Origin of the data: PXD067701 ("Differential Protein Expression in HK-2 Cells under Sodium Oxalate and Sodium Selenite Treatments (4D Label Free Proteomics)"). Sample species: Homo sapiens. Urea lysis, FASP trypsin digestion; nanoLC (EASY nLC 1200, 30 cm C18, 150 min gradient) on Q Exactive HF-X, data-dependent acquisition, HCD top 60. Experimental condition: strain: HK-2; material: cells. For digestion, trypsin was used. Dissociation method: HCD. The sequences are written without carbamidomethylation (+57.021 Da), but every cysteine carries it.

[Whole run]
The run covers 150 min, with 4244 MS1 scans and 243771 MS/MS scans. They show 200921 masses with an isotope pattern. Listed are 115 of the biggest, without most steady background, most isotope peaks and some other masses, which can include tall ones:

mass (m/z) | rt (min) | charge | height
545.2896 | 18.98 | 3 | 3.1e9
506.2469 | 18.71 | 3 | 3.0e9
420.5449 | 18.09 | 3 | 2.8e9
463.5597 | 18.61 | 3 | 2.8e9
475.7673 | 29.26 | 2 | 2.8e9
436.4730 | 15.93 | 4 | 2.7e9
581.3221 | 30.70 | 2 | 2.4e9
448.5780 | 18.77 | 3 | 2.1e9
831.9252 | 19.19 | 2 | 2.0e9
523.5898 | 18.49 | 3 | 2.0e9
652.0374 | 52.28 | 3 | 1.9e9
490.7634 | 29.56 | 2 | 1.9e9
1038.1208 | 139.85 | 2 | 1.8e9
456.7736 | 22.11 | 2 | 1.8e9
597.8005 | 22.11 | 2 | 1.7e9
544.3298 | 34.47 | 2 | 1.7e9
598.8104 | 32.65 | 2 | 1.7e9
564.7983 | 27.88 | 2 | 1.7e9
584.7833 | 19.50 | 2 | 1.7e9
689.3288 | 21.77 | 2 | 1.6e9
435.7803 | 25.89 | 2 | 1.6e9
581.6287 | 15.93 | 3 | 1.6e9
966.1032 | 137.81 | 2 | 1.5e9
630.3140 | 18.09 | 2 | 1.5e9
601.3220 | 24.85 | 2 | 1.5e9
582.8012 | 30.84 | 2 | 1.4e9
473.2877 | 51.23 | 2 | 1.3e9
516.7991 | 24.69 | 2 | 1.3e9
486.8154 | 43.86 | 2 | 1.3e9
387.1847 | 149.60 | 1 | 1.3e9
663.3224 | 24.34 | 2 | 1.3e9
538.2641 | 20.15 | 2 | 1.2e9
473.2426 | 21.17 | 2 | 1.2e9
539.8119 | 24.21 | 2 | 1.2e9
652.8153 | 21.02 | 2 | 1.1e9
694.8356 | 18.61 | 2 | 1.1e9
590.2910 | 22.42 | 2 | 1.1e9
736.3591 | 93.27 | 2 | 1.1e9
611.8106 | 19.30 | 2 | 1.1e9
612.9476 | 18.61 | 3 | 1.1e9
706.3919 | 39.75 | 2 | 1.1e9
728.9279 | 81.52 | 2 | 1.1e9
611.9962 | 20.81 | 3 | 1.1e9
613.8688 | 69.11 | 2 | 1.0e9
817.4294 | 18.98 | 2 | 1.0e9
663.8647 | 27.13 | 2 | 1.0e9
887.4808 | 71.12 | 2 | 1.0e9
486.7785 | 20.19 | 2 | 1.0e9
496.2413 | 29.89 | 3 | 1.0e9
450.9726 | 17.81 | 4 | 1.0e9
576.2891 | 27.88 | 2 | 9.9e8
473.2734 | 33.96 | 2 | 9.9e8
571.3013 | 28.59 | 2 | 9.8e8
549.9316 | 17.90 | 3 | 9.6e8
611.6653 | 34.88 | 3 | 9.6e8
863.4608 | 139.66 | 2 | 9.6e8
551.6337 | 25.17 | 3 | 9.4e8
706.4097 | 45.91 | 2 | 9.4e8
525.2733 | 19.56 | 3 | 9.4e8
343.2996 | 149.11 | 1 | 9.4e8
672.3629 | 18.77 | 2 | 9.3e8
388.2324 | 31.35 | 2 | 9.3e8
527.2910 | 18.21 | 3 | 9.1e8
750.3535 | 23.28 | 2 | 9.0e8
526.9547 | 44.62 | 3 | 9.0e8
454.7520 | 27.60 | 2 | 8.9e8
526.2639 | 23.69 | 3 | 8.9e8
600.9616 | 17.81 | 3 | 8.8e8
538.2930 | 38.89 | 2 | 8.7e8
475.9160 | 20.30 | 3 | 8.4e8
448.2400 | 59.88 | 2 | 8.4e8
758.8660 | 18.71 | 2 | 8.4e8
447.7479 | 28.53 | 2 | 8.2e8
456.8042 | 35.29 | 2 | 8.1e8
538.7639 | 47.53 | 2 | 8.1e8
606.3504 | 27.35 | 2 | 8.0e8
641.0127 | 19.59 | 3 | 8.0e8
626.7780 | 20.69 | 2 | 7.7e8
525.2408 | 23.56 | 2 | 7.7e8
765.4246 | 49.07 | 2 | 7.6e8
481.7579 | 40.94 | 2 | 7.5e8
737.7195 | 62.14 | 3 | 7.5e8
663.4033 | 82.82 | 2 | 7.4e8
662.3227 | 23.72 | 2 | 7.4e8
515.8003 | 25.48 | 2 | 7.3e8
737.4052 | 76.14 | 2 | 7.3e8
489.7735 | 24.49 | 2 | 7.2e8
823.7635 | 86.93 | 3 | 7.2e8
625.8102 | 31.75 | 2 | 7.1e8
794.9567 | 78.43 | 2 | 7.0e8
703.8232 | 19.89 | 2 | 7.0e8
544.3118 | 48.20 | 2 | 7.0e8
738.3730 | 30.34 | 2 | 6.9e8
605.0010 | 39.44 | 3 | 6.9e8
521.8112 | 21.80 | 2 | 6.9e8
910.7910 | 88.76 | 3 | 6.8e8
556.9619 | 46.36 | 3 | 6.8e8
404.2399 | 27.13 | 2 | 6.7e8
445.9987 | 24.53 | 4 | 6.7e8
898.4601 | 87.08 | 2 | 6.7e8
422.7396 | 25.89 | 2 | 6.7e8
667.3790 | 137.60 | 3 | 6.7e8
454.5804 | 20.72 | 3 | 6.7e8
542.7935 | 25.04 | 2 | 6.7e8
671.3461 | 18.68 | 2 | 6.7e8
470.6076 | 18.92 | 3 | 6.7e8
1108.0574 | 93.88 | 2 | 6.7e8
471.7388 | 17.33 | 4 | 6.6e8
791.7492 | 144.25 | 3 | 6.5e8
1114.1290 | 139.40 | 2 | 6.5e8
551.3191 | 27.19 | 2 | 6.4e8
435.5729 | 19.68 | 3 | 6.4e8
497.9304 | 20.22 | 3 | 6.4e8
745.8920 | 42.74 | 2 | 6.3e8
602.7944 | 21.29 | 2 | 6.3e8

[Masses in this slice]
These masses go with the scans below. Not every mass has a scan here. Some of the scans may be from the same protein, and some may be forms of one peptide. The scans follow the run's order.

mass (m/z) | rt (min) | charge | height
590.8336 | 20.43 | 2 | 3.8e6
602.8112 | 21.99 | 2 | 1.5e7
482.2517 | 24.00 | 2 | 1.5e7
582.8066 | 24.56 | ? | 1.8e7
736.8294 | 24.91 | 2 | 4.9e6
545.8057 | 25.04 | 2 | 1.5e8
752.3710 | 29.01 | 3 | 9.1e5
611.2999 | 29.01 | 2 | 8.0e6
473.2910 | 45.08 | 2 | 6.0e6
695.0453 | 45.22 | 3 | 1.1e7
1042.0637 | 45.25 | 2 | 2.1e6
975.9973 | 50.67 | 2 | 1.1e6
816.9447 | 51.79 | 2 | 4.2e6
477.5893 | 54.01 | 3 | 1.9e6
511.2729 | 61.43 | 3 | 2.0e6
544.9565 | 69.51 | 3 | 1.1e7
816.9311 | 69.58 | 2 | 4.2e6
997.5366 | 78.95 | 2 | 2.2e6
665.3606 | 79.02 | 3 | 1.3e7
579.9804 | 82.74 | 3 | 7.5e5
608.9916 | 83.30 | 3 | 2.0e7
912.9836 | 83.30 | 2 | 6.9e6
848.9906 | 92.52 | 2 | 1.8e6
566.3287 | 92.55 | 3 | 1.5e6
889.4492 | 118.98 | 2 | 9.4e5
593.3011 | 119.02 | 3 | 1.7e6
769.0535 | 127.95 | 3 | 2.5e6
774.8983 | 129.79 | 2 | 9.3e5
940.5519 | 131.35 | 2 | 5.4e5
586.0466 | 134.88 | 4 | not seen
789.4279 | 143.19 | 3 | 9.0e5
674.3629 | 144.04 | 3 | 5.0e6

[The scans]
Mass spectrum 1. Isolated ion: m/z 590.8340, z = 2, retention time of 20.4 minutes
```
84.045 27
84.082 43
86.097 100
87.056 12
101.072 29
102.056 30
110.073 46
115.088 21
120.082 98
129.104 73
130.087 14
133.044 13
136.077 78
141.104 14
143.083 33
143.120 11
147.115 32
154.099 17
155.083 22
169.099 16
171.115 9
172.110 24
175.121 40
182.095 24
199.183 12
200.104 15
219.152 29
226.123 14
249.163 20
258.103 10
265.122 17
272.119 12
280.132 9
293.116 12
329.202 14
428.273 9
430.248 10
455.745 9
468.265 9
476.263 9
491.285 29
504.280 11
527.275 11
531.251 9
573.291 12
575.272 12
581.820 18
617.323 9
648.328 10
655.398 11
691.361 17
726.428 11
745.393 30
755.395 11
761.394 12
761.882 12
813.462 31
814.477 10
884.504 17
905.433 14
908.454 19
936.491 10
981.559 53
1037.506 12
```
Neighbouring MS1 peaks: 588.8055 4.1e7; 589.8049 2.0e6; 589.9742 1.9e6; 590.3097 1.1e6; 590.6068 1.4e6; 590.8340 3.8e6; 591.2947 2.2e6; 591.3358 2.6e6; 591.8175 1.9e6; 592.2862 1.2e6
First choice: QAPASANLVGPR (prob. 99%)
Source protein: Serine/arginine repetitive matrix protein 2 (SRRM2, Q9UQ35)
What each peak is:
Q-NH3 immonium: 84.045
L/I immonium: 86.097
N immonium: 87.056
a1: 101.072
a2: 172.110
y1: 175.121
b2-H2O: 182.095
b2: 200.104
b3-NH3: 280.132
y3: 329.202
y4: 428.273
y10(2+): 491.285
p-H2O(2+): 581.820
y6: 655.398
y7: 726.428
y8: 813.462
y9: 884.504
y10: 981.559

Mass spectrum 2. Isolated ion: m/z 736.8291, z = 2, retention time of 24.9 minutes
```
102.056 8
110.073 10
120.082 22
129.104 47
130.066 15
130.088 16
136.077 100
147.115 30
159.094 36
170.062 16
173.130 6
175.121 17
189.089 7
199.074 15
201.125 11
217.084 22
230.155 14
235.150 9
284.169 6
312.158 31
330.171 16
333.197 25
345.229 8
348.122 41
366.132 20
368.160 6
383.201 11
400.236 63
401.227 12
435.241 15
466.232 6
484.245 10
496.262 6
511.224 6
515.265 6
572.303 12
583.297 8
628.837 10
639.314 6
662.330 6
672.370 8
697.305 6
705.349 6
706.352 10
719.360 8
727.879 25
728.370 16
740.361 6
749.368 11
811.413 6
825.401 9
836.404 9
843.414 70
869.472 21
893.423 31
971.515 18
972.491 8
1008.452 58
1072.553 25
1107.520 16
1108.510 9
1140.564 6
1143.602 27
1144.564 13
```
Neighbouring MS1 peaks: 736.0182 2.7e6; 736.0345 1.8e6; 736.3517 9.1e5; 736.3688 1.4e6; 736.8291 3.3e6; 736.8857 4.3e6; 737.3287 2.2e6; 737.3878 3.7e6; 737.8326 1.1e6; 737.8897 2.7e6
First choice: DSYVDGSSFDPQR (prob. 99%)
Source protein: Serine/arginine repetitive matrix protein 2 (SRRM2, Q9UQ35)
What each peak is:
F immonium: 120.082
Y immonium: 136.077
y1: 175.121
b3-H2O: 348.122
b3: 366.132
y3: 400.236
y4: 515.265
y5: 662.330
y6: 749.368
y7: 836.404
y8: 893.423
y9: 1008.452
y10: 1107.520

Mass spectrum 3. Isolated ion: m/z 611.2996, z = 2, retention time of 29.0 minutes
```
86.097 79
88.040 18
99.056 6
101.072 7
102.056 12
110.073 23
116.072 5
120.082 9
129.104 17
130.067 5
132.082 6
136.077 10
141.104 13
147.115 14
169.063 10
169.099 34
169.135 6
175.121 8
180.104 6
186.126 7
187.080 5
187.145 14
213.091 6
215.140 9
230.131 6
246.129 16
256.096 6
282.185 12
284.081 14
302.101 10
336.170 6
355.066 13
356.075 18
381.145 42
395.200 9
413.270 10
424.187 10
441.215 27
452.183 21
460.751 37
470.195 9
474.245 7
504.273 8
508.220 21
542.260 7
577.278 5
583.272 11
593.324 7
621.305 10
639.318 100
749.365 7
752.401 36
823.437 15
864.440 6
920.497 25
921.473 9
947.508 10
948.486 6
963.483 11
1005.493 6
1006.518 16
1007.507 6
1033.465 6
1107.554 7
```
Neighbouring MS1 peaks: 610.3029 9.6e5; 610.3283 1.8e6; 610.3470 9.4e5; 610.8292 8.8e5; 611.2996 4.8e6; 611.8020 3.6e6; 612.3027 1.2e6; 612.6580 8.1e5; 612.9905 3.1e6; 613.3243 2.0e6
First choice: EGDPALPTHGDL (prob. 99%)
Source protein: G-protein coupled receptor 143 (GPR143, P51810)
What each peak is:
L/I immonium: 86.097
D immonium: 88.040
a1: 102.056
H immonium: 110.073
int PA-CO: 141.104
b2-H2O: 169.063
int PA: 169.099
int DP: 213.091
int PAL: 282.185
b3: 302.101
int PTH: 336.170
b4-H2O: 381.145
y4: 441.215
b5-H2O: 452.183
y9(2+): 460.751
b5: 470.195
int PTHGD: 508.220
y5: 542.260
b6: 583.272
y6-H2O: 621.305
y6: 639.318
y7: 752.401
y8: 823.437
y9: 920.497

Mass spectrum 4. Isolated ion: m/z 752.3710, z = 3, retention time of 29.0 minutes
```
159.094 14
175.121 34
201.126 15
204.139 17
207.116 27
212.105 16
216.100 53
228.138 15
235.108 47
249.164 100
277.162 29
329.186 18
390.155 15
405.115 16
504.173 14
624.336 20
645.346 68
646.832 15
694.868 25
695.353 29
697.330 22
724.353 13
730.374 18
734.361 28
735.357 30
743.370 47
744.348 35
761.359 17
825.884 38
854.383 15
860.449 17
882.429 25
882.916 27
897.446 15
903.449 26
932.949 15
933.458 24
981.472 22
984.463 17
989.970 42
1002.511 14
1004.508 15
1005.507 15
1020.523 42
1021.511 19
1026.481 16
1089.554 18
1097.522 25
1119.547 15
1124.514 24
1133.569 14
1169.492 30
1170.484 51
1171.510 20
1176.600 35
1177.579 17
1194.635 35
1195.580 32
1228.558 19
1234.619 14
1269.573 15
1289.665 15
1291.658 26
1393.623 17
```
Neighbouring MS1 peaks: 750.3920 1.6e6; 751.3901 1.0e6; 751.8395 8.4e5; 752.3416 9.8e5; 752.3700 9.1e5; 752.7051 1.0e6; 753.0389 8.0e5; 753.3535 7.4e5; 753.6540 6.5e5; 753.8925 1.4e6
First choice: YINTLEQCNVCSKPIMER (prob. 99%)
Source protein: Lipoma-preferred partner (LPP, Q93052)
What each peak is:
y1: 175.121
a2: 249.164
b2: 277.162
int INT: 329.186
y5: 645.346
y11(2+): 697.330
y12(2+): 761.359
y13(2+): 825.884
y14(2+): 882.429
y15(2+): 932.949
y15(2+) 13C: 933.458
y16-NH3(2+): 981.472
y16(2+): 989.970
y8-H2O: 1002.511
y8: 1020.523

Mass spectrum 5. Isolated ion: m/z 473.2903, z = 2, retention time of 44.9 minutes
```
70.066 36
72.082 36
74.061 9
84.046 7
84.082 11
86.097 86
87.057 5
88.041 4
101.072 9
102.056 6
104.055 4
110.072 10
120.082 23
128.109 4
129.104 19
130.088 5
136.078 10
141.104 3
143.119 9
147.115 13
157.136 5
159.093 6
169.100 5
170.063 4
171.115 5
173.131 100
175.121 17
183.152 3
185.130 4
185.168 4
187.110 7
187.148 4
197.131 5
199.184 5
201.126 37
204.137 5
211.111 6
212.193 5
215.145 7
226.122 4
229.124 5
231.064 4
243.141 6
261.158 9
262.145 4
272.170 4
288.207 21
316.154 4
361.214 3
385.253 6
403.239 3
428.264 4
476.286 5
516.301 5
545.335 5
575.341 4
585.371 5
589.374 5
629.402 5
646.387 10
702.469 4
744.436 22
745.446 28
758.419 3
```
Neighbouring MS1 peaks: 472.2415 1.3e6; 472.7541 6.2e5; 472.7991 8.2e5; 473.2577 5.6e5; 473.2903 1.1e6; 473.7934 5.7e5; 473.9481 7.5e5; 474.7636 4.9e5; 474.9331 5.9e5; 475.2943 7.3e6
First choice: SIVTALVDK (prob. 99%)
Source protein: Acyl-coenzyme A thioesterase 9, mitochondrial (ACOT9, Q9Y305)
What each peak is:
V immonium: 72.082
T immonium: 74.061
K-NH3 immonium: 84.082
L/I immonium: 86.097
D immonium: 88.041
y1-H2O: 129.104
y1-NH3: 130.088
y1: 147.115
int AL-CO: 157.136
a2: 173.131
int AL: 185.130
b2: 201.126
y2: 262.145
y3: 361.214
int IVTA: 385.253
y5: 545.335
b6: 585.371
y6: 646.387
y7: 745.446

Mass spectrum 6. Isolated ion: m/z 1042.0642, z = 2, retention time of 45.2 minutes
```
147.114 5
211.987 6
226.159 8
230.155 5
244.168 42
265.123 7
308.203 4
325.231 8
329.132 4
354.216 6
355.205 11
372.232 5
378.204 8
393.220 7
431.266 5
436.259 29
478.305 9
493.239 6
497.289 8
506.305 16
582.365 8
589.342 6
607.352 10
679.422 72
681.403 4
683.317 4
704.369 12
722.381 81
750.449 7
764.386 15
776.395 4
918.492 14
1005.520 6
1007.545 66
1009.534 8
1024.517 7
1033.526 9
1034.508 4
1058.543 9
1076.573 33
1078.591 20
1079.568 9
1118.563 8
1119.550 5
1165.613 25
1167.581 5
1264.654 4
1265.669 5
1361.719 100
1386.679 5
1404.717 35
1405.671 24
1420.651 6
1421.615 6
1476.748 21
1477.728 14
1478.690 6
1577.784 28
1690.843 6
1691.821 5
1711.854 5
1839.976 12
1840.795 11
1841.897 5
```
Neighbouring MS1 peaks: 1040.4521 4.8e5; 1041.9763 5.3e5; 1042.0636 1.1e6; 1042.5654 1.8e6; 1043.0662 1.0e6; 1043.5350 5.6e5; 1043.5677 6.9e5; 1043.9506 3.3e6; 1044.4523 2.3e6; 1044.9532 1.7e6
First choice: KTYITDPVSAPCAPPLQPK (prob. 99%)
Source protein: Lipoma-preferred partner (LPP, Q93052)
What each peak is:
y1: 147.114
y2-H2O: 226.159
b2: 230.155
y2: 244.168
int TY: 265.123
int APC: 329.132
y3-H2O: 354.216
y3-NH3: 355.205
y3: 372.232
int TYI: 378.204
b3: 393.220
int PPLQ: 436.259
a4: 478.305
b4: 506.305
y5: 582.365
b5-H2O: 589.342
b5: 607.352
y6: 679.422
b6-H2O: 704.369
b6: 722.381
y7: 750.449
b8: 918.492
b9: 1005.520
y9: 1007.545
p-NH3(2+): 1033.526
b10-H2O: 1058.543
b10: 1076.573
y10: 1078.591
y11: 1165.613
y12: 1264.654
y13: 1361.719
b13-H2O: 1386.679
b13: 1404.717
y14: 1476.748
y15: 1577.784
b16: 1711.854
b17: 1839.976

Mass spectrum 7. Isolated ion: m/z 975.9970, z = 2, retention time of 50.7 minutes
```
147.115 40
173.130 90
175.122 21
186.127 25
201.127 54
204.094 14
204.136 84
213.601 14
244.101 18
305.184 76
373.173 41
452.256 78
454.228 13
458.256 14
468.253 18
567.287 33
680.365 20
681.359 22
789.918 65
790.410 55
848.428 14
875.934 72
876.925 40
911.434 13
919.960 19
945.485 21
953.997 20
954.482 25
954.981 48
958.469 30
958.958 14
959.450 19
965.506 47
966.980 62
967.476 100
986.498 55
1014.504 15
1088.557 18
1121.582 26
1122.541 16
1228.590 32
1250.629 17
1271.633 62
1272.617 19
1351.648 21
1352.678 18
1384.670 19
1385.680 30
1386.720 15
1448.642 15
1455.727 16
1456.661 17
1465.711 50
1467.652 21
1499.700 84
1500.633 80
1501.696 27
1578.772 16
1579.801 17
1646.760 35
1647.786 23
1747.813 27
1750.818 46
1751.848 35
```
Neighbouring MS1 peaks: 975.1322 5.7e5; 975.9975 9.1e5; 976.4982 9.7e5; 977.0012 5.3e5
First choice: TVGDINTERPGMLDFTGK (prob. 99%)
Source protein: Acyl-CoA-binding protein (DBI, P07108)
What each peak is:
y1: 147.115
a2: 173.130
b2: 201.127
y2: 204.136
y3: 305.184
b4: 373.173
y4: 452.256
b5-H2O: 468.253
y5: 567.287
y6: 680.365
y14(2+): 789.918
y16(2+): 875.934
p-H2O(2+): 966.980
p-NH3(2+): 967.476
b9: 986.498
y10: 1121.582
b11-H2O: 1122.541
y11: 1250.629
b12: 1271.633
y12: 1351.648
b13: 1384.670
b13 13C: 1385.680
y13: 1465.711
b14: 1499.700
y14: 1578.772
b15: 1646.760
b16: 1747.813
y16: 1750.818

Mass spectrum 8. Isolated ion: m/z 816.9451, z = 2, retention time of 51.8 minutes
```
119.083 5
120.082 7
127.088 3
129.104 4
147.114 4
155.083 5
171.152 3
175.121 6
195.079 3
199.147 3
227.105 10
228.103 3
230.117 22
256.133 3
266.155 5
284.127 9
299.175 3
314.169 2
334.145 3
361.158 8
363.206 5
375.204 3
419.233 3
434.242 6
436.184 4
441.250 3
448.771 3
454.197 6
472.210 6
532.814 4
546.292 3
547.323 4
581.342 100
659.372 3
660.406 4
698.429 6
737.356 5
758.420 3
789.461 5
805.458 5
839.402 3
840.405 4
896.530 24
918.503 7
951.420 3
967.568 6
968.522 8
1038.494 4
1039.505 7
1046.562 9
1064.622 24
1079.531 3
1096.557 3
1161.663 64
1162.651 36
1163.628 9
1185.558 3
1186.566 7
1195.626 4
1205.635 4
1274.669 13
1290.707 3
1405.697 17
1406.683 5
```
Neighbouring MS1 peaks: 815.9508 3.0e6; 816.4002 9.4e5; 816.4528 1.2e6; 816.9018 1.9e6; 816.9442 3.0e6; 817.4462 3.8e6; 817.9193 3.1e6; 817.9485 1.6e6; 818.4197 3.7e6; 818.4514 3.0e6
First choice: STGPEPPAPTPLLAER (prob. 99%)
Source protein: Serine/arginine repetitive matrix protein 2 (SRRM2, Q9UQ35)
What each peak is:
int GP-CO: 127.088
int GP: 155.083
y1: 175.121
int PE: 227.105
b3-H2O: 228.103
int TGP: 256.133
int PPA: 266.155
int GPE: 284.127
int PPAP: 363.206
y3: 375.204
y8(2+): 448.771
b5-H2O: 454.197
b5: 472.210
y10(2+): 532.814
y11(2+): 581.342
y6: 698.429
b8: 737.356
y8: 896.530
y9: 967.568
y10: 1064.622

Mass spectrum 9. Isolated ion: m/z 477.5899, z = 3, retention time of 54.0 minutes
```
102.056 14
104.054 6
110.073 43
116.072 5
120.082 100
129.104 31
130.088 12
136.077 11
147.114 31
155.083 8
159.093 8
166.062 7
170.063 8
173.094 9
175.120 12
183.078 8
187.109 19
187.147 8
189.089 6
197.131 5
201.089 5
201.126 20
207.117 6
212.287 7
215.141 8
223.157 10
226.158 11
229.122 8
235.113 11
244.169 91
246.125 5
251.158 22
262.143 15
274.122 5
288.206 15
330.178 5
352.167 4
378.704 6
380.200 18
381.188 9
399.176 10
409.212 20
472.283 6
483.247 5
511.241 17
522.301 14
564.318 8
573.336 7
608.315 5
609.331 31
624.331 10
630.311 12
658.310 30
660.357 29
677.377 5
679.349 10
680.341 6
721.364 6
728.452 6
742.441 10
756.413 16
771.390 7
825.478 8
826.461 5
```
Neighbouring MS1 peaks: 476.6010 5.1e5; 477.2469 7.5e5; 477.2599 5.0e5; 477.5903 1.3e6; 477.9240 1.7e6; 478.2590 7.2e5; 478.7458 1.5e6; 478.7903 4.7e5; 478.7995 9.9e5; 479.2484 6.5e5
First choice: IHEMFLSTLDPK (prob. 99%)
Source protein: Acyl-coenzyme A thioesterase 9, mitochondrial (ACOT9, Q9Y305)
What each peak is:
E immonium: 102.056
M immonium: 104.054
H immonium: 110.073
F immonium: 120.082
y1-H2O: 129.104
y1-NH3: 130.088
y1: 147.114
int TL-CO: 187.147
int ST: 189.089
int TL-H2O: 197.131
int LS: 201.126
int TL: 215.141
a2: 223.157
y2-H2O: 226.158
int LD: 229.122
y2: 244.169
b2: 251.158
b3: 380.200
y4: 472.283
a4: 483.247
b4: 511.241
y5: 573.336
a5: 630.311
b5: 658.310
y6: 660.357
y7-NH3: 756.413
b6: 771.390

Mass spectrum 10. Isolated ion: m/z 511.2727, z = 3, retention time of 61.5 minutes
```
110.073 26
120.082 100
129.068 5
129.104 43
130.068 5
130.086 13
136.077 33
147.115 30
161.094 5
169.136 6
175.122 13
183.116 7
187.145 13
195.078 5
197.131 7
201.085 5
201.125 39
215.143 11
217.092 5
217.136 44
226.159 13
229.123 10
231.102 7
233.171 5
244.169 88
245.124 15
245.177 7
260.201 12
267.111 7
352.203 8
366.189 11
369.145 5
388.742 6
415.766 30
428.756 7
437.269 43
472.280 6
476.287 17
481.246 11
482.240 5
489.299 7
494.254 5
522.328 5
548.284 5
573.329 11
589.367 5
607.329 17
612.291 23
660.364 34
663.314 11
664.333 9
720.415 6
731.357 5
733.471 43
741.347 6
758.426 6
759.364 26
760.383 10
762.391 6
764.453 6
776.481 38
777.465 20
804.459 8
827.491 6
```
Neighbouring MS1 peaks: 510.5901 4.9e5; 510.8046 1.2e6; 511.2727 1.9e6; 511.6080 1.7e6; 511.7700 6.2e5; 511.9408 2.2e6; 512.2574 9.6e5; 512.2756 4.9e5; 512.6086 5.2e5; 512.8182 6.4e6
Compared with scan 9, the neutral mass is about 101.05 Da heavier. Recurring here: that scan's y1, y2, y4, y5 and y6. Moved by the same mass: scan 9's b2 to 352.203 (b3 here), b3 to 481.246 (b4 here), b4 to 612.291 (b5 here), b5 to 759.364 (b6 here).
First choice: TIHEMFLSTLDPK (prob. 99%)
Source protein: Acyl-coenzyme A thioesterase 9, mitochondrial (ACOT9, Q9Y305)
What each peak is:
H immonium: 110.073
F immonium: 120.082
y1-H2O: 129.104
y1-NH3: 130.086
y1: 147.115
a2: 187.145
b2-H2O: 197.131
b2: 215.143
y2-H2O: 226.159
y2: 244.169
b3: 352.203
y4: 472.280
b4: 481.246
y5: 573.329
b5: 612.291
y6: 660.364
b6-H2O: 741.347
b6: 759.364

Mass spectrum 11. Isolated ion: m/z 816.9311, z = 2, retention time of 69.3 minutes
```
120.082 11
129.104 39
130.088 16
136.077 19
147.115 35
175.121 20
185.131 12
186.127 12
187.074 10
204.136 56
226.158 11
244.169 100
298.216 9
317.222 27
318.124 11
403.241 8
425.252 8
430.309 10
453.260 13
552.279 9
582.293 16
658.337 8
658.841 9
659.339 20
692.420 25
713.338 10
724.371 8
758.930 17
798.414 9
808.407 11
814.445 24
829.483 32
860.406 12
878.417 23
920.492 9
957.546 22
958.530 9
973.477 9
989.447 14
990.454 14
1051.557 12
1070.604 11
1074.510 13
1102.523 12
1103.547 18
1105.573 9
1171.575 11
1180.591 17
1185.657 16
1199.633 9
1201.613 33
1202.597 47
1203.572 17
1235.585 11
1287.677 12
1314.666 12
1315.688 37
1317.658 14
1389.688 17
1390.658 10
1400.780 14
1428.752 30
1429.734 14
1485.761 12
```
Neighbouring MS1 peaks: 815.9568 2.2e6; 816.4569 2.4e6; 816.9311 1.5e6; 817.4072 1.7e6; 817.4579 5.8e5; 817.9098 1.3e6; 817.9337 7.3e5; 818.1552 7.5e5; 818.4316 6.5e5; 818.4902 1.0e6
Against scan 10, the neutral mass is about 101.05 Da heavier. The peaks in common include scan 10's y1 and y2. Shifted by that mass: that scan's b4 to 582.293 (b5 here), b5 to 713.338 (b6 here), b6 to 860.406 (b7 here).
First choice: TTIHEMFLSTLDPK (prob. 99%)
Source protein: Acyl-coenzyme A thioesterase 9, mitochondrial (ACOT9, Q9Y305)
What each peak is:
F immonium: 120.082
y1-H2O: 129.104
y1-NH3: 130.088
y1: 147.115
y2-H2O: 226.158
y2: 244.169
b5: 582.293
y11(2+): 659.339
b6: 713.338
p-NH3(2+): 808.407
b7: 860.406
b8: 973.477
y9: 1051.557
y10: 1180.591
y11: 1317.658
b12: 1389.688

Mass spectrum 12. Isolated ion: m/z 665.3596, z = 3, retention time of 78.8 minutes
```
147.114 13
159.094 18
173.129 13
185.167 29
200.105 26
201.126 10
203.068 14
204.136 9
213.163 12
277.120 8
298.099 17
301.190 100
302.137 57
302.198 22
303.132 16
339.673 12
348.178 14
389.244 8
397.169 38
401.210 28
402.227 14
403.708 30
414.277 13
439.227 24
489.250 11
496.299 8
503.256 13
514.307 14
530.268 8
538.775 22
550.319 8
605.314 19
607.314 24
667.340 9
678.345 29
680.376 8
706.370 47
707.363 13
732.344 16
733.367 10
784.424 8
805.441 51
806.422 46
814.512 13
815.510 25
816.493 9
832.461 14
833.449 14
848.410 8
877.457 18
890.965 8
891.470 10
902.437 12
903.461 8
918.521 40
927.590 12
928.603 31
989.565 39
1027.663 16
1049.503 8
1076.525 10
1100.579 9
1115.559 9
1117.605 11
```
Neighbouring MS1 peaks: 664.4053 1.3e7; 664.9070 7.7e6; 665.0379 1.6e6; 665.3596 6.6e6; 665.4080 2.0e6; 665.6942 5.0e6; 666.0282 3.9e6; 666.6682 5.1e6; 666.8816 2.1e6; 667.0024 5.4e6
First choice: CHVPLAQAQALVTSELEK (prob. 99%)
Source protein: Protein FAM136A (FAM136A, Q96C01)
What each peak is:
y1: 147.114
b2: 298.099
b6(2+): 339.673
y3: 389.244
b3: 397.169
b7(2+): 403.708
b8(2+): 439.227
b9(2+): 503.256
b10-NH3(2+): 530.268
b10(2+): 538.775
y10-H2O(2+): 550.319
y5: 605.314
b5: 607.314
b6: 678.345
y6: 706.370
y7: 805.441
b8: 877.457
y8: 918.521
y9: 989.565
b10: 1076.525
y10-NH3: 1100.579
y10: 1117.605

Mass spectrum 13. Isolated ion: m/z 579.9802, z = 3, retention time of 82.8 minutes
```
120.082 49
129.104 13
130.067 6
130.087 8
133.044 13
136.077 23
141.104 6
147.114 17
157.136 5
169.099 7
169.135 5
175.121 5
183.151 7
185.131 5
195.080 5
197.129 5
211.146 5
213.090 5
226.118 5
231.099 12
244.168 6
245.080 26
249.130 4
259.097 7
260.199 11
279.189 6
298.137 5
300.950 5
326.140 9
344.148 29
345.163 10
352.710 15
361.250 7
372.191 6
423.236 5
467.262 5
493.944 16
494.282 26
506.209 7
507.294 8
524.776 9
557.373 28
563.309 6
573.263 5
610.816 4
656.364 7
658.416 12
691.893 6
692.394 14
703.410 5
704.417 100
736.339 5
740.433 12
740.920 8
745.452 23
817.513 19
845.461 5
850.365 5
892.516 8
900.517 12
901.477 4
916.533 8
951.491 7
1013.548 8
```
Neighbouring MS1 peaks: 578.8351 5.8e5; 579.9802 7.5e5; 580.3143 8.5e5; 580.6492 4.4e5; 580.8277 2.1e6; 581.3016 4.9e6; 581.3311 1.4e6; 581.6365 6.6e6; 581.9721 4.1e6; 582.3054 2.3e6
First choice: EEPAGQILSHLSSELK (prob. 85%); else other (prob. 15%)
Source protein: Serine/arginine repetitive matrix protein 2 (SRRM2, Q9UQ35)
What each peak is:
y1-H2O: 129.104
y1-NH3: 130.087
y1: 147.114
a2: 231.099
b2: 259.097
y2: 260.199
y9(2+): 507.294
y5: 563.309
y12(2+): 656.364
y13(2+): 691.893
y14(2+): 740.433
y9: 1013.548

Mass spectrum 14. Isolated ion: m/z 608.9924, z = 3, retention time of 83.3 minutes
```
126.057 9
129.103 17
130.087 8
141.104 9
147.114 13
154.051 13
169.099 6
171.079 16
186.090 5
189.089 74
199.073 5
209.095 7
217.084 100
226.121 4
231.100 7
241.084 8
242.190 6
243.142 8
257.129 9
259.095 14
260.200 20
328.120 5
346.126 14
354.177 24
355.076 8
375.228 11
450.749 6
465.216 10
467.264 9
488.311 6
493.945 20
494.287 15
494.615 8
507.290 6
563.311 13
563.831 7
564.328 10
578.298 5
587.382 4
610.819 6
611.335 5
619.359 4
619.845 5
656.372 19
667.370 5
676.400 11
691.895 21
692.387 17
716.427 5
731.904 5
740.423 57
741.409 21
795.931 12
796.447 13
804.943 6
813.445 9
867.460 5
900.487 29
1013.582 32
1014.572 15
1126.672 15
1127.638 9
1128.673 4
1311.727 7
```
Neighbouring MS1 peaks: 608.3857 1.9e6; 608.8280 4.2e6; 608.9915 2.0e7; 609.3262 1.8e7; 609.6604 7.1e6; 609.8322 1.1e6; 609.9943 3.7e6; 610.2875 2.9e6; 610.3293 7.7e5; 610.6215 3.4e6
Against scan 13, the neutral mass is about 87.04 Da heavier. Recurring here: that scan's y1, y2, y5, y9(2+), y12(2+), y13(2+) and y14(2+). Shifted by that mass: scan 13's b2 to 346.126 (b3 here).
First choice: SEEPAGQILSHLSSELK (prob. 99%)
Source protein: Serine/arginine repetitive matrix protein 2 (SRRM2, Q9UQ35)
What each peak is:
y1-H2O: 129.103
y1-NH3: 130.087
int PA-CO: 141.104
y1: 147.114
int PA: 169.099
int GQ: 186.090
a2: 189.089
b2-H2O: 199.073
b2: 217.084
int PAG: 226.121
y2-H2O: 242.190
int AGQ: 257.129
y2: 260.200
b3-H2O: 328.120
b3: 346.126
y8(2+): 450.749
int PAGQI: 467.264
y14(3+): 493.945
y9(2+): 507.290
y5: 563.311
y10(2+): 563.831
y10(2+) 13C: 564.328
y11-NH3(2+): 619.359
y12(2+): 656.372
y6: 676.400
y13(2+): 691.895
y14-NH3(2+): 731.904
y14(2+): 740.423
y15-H2O(2+): 795.931
y15(2+): 804.943
y7: 813.445
y8: 900.487
y9: 1013.582
y10: 1126.672
y12: 1311.727
Apparently also in the isolation window: EELEEVIKDI, charge 2, m/z 608.83; its peaks: b2 259.095, y3 375.228, y4 488.311, y5 587.382, y6 716.427

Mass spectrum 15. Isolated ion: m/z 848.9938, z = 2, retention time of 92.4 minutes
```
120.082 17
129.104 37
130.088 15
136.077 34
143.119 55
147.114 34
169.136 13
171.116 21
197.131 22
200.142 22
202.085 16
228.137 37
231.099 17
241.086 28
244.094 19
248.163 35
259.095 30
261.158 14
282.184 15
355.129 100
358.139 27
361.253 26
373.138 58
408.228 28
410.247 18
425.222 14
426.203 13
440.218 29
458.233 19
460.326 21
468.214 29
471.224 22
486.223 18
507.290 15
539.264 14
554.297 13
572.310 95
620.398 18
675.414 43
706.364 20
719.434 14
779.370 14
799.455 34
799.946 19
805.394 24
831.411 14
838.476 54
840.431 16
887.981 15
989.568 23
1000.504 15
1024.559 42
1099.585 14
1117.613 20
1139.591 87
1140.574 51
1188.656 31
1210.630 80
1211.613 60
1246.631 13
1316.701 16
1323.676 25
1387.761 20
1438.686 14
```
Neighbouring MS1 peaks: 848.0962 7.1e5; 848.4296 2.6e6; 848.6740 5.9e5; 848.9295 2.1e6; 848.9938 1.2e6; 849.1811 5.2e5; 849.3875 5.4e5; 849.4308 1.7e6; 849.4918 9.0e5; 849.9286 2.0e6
Compared with scan 12, this peptide measures about 297.08 Da lighter. The peaks in common include scan 12's y1, y6, y9 and y10.
First choice: VPLAQAQALVTSELEK (prob. 90%)
Source protein: Protein FAM136A (FAM136A, Q96C01)
What each peak is:
y1-H2O: 129.104
y1-NH3: 130.088
y1: 147.114
a2: 169.136
b2: 197.131
y6: 706.364
y15(2+): 799.455
y9: 989.568
y10-H2O: 1099.585
y10: 1117.613
y11: 1188.656
y12: 1316.701
y13: 1387.761

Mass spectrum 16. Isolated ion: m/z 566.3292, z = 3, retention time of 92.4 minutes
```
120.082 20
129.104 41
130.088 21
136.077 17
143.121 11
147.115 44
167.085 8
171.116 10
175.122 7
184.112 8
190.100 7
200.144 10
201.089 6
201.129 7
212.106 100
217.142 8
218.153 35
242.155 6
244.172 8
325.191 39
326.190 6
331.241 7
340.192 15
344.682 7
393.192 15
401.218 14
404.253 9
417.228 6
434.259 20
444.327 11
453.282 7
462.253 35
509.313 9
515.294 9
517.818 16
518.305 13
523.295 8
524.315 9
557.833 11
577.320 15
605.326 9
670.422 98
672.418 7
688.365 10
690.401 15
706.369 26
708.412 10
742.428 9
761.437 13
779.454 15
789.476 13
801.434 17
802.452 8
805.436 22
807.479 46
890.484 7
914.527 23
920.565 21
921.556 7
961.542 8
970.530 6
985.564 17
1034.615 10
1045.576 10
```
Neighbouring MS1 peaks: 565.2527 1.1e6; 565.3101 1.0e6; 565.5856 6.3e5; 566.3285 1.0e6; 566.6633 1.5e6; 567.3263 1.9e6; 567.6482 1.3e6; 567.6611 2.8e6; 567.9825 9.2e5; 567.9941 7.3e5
Compared with scan 12, this peptide measures about 297.09 Da lighter. Recurring here: scan 12's y1, y5, y6 and y7.
First choice: VPLAQAQALVTSELEK (prob. 90%)
Source protein: Protein FAM136A (FAM136A, Q96C01)
What each peak is:
y1-H2O: 129.104
y1-NH3: 130.088
y1: 147.115
y6-H2O(2+): 344.682
b5: 509.313
y5: 605.326
y6-H2O: 688.365
b7-H2O: 690.401
y6: 706.369
b7: 708.412
b8-H2O: 761.437
b8: 779.454
y7: 805.436

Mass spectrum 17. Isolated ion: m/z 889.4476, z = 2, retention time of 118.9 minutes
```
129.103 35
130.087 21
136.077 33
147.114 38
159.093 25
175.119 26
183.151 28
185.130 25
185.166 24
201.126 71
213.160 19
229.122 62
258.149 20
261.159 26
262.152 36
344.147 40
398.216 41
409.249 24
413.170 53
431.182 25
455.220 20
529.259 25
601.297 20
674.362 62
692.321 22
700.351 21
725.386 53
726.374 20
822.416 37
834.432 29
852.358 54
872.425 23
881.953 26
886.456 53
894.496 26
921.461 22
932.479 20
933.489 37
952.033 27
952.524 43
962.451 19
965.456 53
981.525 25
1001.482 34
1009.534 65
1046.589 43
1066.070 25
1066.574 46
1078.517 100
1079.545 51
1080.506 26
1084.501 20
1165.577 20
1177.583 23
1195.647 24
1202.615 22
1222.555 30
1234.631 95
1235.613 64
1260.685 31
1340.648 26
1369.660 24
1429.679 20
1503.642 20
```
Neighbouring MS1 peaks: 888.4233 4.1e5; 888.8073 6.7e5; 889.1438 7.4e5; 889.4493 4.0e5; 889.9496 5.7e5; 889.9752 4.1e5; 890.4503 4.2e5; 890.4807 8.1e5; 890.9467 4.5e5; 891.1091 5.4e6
First choice: DLDSLGVLICYMHNK (prob. 99%)
Source protein: Acyl-coenzyme A thioesterase 9, mitochondrial (ACOT9, Q9Y305)
What each peak is:
y1-H2O: 129.103
y1-NH3: 130.087
Y immonium: 136.077
y1: 147.114
a2: 201.126
b2: 229.122
y2: 261.159
b3: 344.147
y3: 398.216
b4-H2O: 413.170
b4: 431.182
y4: 529.259
b6: 601.297
y11(2+): 674.362
y5: 692.321
b7: 700.351
y6: 852.358
y7: 965.456
y8: 1078.517
y9: 1177.583
y10: 1234.631

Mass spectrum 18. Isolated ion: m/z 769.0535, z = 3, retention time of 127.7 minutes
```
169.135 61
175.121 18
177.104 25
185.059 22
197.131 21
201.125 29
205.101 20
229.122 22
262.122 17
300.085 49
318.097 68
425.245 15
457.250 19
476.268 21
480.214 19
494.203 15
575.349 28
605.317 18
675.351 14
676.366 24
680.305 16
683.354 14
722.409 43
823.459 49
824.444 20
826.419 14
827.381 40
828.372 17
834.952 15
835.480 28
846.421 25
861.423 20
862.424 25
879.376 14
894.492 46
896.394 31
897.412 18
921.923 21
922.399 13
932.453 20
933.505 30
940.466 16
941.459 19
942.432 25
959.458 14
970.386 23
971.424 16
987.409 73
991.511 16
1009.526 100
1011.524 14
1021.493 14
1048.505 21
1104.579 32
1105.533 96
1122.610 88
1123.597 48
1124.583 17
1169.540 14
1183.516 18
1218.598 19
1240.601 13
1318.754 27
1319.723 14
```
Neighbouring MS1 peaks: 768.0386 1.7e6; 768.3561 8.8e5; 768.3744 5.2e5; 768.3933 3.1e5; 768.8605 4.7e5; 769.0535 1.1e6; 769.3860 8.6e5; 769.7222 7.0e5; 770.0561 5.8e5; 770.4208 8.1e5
First choice: QLHGDEFCPVLDATFVMVAR (prob. 99%)
Source protein: Acyl-coenzyme A thioesterase 9, mitochondrial (ACOT9, Q9Y305)
What each peak is:
y1: 175.121
int PVLD: 425.245
y4: 476.268
b8(2+): 494.203
y5: 575.349
b6: 680.305
y6: 722.409
y7: 823.459
b7: 827.381
y8: 894.492
b8-NH3: 970.386
b8: 987.409
y9-H2O: 991.511
y9: 1009.526
b18-H2O(2+): 1021.493
y10: 1122.610
b10: 1183.516

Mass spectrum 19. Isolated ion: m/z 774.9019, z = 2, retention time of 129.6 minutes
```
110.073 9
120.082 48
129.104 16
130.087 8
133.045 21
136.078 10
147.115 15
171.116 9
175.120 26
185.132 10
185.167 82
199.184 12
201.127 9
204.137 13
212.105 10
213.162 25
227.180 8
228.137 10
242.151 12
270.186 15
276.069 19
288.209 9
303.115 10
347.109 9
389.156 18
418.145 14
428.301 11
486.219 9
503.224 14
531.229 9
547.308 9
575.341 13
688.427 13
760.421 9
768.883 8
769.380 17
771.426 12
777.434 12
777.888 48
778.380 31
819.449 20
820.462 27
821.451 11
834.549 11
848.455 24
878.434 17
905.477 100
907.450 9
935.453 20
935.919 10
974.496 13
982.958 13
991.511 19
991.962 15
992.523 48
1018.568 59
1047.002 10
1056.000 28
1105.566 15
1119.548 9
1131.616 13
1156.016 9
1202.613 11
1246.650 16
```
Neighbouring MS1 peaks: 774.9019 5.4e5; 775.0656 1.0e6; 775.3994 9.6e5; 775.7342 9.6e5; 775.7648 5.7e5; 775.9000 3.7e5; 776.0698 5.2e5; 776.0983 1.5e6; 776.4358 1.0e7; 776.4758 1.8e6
First choice: AACDLLGCLGMVIR (prob. 99%)
Source protein: G-protein coupled receptor 143 (GPR143, P51810)
What each peak is:
C(cam) immonium: 133.045
y1: 175.120
y2: 288.209
b3: 303.115
b4: 418.145
b5: 531.229
y5: 575.341
y6: 688.427
y7: 848.455
y8: 905.477
y9: 1018.568
y11: 1246.650

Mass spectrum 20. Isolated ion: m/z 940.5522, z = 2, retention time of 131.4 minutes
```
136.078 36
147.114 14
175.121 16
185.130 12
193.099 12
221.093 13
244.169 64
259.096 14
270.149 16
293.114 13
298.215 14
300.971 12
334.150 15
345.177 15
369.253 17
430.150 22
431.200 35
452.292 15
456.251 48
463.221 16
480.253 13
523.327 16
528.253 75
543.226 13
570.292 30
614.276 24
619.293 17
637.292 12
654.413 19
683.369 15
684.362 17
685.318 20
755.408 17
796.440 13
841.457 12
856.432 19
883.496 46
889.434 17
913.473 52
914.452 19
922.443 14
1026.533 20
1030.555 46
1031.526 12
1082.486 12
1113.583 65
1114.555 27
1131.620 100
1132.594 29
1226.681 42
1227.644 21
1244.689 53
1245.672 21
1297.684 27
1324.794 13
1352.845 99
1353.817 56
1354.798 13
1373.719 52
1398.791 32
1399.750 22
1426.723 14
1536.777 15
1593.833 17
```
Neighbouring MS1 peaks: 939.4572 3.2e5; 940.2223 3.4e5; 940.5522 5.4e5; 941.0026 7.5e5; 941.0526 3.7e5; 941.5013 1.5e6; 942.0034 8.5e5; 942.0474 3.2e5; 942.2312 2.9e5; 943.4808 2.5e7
First choice: IALALTAISLGTARPPPSM (prob. 99%)
Source protein: Serine/arginine repetitive matrix protein 2 (SRRM2, Q9UQ35)
What each peak is:
b2: 185.130
b3: 298.215
y3: 334.150
b4: 369.253
y4: 431.200
y5: 528.253
b7: 654.413
y6: 684.362
y7: 755.408
y8: 856.432
y9: 913.473
y10: 1026.533
y11: 1113.583
y12: 1226.681
y13: 1297.684
b14: 1352.845

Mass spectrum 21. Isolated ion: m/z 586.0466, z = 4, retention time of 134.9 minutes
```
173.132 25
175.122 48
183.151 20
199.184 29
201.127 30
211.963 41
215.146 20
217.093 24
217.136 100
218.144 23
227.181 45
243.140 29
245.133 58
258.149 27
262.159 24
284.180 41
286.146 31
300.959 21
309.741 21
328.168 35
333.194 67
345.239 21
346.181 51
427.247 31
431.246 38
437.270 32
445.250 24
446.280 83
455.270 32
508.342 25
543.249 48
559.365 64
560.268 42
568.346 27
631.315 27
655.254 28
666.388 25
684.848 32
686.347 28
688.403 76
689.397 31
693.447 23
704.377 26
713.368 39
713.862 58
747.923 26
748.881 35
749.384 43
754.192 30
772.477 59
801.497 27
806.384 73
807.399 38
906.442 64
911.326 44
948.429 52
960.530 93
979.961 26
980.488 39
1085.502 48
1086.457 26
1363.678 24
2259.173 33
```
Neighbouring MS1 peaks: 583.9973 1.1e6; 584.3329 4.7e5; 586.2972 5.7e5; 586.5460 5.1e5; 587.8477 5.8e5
First choice: DGIPFTVDAGGLIHCIEDFHK (prob. 90%)
Source protein: Lipoma-preferred partner (LPP, Q93052)
What each peak is:
a3: 258.149
b3: 286.146
y3: 431.246
y8(2+): 543.249
b6: 631.315
y11(2+): 684.848
y12(2+): 713.368
y13(2+): 748.881
y13(2+) 13C: 749.384
y14(2+): 806.384
y16(2+): 906.442
y7: 948.429
y17(2+): 979.961
y8: 1085.502

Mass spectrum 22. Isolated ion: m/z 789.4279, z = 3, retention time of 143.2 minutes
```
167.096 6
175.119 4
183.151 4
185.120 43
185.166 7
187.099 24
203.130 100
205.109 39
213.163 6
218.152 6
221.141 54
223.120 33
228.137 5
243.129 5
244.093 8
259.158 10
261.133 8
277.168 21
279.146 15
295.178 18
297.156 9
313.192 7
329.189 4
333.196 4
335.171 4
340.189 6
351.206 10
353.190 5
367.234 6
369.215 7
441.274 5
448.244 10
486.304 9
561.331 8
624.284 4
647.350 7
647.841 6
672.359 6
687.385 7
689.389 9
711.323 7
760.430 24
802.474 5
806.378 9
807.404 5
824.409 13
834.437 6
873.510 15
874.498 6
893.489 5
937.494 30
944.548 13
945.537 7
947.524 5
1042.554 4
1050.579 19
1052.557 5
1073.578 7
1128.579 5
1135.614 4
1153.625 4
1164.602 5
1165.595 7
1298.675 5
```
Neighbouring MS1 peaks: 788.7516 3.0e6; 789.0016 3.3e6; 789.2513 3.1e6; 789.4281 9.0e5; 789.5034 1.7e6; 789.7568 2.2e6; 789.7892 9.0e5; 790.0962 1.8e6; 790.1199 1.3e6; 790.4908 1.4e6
First choice: [+42.0106]-MELAHSLLLNEEALAQITEAK (prob. 99%)
Source protein: HEAT repeat-containing protein 5B (HEATR5B, Q9P2D3)
What each peak is:
y2: 218.152
int LAQ: 313.192
y3-H2O: 329.189
y4: 448.244
y5: 561.331
b5: 624.284
y6-NH3: 672.359
y6: 689.389
b6: 711.323
y7: 760.430
b7: 824.409
y8: 873.510
b8: 937.494
y9: 944.548
b9: 1050.579
y10: 1073.578
b10: 1164.602
y12-H2O: 1298.675

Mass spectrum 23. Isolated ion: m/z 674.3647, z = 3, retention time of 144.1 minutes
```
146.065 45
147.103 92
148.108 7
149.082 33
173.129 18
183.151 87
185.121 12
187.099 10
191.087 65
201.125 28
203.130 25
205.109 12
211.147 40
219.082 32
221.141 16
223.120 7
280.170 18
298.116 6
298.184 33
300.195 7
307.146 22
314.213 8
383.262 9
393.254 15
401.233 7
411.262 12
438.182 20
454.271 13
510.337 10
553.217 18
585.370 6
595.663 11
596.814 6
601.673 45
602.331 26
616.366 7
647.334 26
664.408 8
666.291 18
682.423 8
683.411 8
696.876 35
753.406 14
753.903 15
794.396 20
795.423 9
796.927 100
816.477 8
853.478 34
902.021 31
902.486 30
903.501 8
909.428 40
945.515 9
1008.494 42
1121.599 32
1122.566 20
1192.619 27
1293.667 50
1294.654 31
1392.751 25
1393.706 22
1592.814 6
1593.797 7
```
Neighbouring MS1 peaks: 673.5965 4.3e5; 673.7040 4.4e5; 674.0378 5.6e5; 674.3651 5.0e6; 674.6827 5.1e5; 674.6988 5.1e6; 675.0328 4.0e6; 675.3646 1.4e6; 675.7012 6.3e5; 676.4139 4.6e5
First choice: MSPLSIVTALVDKIDMCK (prob. 99%)
Source protein: Acyl-coenzyme A thioesterase 9, mitochondrial (ACOT9, Q9Y305)
What each peak is:
a2: 191.087
b2: 219.082
b3-H2O: 298.116
int SIV: 300.195
y2: 307.146
int LSI: 314.213
int PLSI: 411.262
y3: 438.182
int PLSIV: 510.337
y4: 553.217
y10(2+): 596.814
y16(3+): 601.673
y11(2+): 647.334
y5: 666.291
y12(2+): 696.876
y13(2+): 753.406
y13(2+) 13C: 753.903
y6: 794.396
y14(2+): 796.927
y15(2+): 853.478
y7: 909.428
y17(2+): 945.515
y8: 1008.494
y9: 1121.599
y10: 1192.619
y11: 1293.667
y12: 1392.751

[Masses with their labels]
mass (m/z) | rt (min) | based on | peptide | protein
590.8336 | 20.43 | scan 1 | QAPASANLVGPR | SRRM2
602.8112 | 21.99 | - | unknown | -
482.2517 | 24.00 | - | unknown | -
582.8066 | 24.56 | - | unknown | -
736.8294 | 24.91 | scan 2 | DSYVDGSSFDPQR | SRRM2
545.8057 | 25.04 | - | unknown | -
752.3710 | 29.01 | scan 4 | YINTLEQCNVCSKPIMER | LPP
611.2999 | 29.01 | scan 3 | EGDPALPTHGDL | GPR143
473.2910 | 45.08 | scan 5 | SIVTALVDK | ACOT9
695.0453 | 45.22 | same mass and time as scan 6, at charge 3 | KTYITDPVSAPCAPPLQPK | LPP
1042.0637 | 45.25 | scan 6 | KTYITDPVSAPCAPPLQPK | LPP
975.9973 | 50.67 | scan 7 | TVGDINTERPGMLDFTGK | DBI
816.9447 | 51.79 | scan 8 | STGPEPPAPTPLLAER | SRRM2
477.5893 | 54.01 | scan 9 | IHEMFLSTLDPK | ACOT9
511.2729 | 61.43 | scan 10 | TIHEMFLSTLDPK | ACOT9
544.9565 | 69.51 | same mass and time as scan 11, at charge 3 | TTIHEMFLSTLDPK | ACOT9
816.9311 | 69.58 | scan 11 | TTIHEMFLSTLDPK | ACOT9
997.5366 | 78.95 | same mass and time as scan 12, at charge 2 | CHVPLAQAQALVTSELEK | FAM136A
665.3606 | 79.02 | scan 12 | CHVPLAQAQALVTSELEK | FAM136A
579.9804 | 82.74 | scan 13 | EEPAGQILSHLSSELK | SRRM2
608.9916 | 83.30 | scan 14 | SEEPAGQILSHLSSELK | SRRM2
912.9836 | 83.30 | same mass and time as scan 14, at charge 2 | SEEPAGQILSHLSSELK | SRRM2
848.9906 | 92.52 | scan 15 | VPLAQAQALVTSELEK | FAM136A
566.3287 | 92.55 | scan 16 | VPLAQAQALVTSELEK | FAM136A
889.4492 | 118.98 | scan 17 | DLDSLGVLICYMHNK | ACOT9
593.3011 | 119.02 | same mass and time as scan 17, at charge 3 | DLDSLGVLICYMHNK | ACOT9
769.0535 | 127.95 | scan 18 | QLHGDEFCPVLDATFVMVAR | ACOT9
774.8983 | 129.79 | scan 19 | AACDLLGCLGMVIR | GPR143
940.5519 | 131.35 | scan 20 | IALALTAISLGTARPPPSM | SRRM2
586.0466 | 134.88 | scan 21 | DGIPFTVDAGGLIHCIEDFHK | LPP
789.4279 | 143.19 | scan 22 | [+42.0106]-MELAHSLLLNEEALAQITEAK | HEATR5B
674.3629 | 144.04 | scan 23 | MSPLSIVTALVDKIDMCK | ACOT9

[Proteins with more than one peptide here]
- Scans 1, 2, 8, 13, 14 and 20: 6 peptides of Serine/arginine repetitive matrix protein 2 (SRRM2, Q9UQ35). These scans cover residues 143-155, 358-373, 1245-1261, 2181-2199 and 2331-2342 of its 2752 residues.
- Scans 3 and 19: 2 peptides of G-protein coupled receptor 143 (GPR143, P51810). These scans cover residues 75-88 and 393-404 of its 404 residues.
- Scans 4, 6 and 21: 3 peptides of Lipoma-preferred partner (LPP, Q93052). These scans cover residues 353-371, 469-486 and 510-530 of its 612 residues.
- Scans 5, 9, 10, 11, 17, 18 and 23: 7 peptides of Acyl-coenzyme A thioesterase 9, mitochondrial (ACOT9, Q9Y305). These scans cover residues 119-133, 139-156, 187-206 and 259-272 of its 439 residues.
- Scans 12, 15 and 16: 2 peptides of Protein FAM136A (FAM136A, Q96C01). These scans cover residues 57-74 of its 138 residues.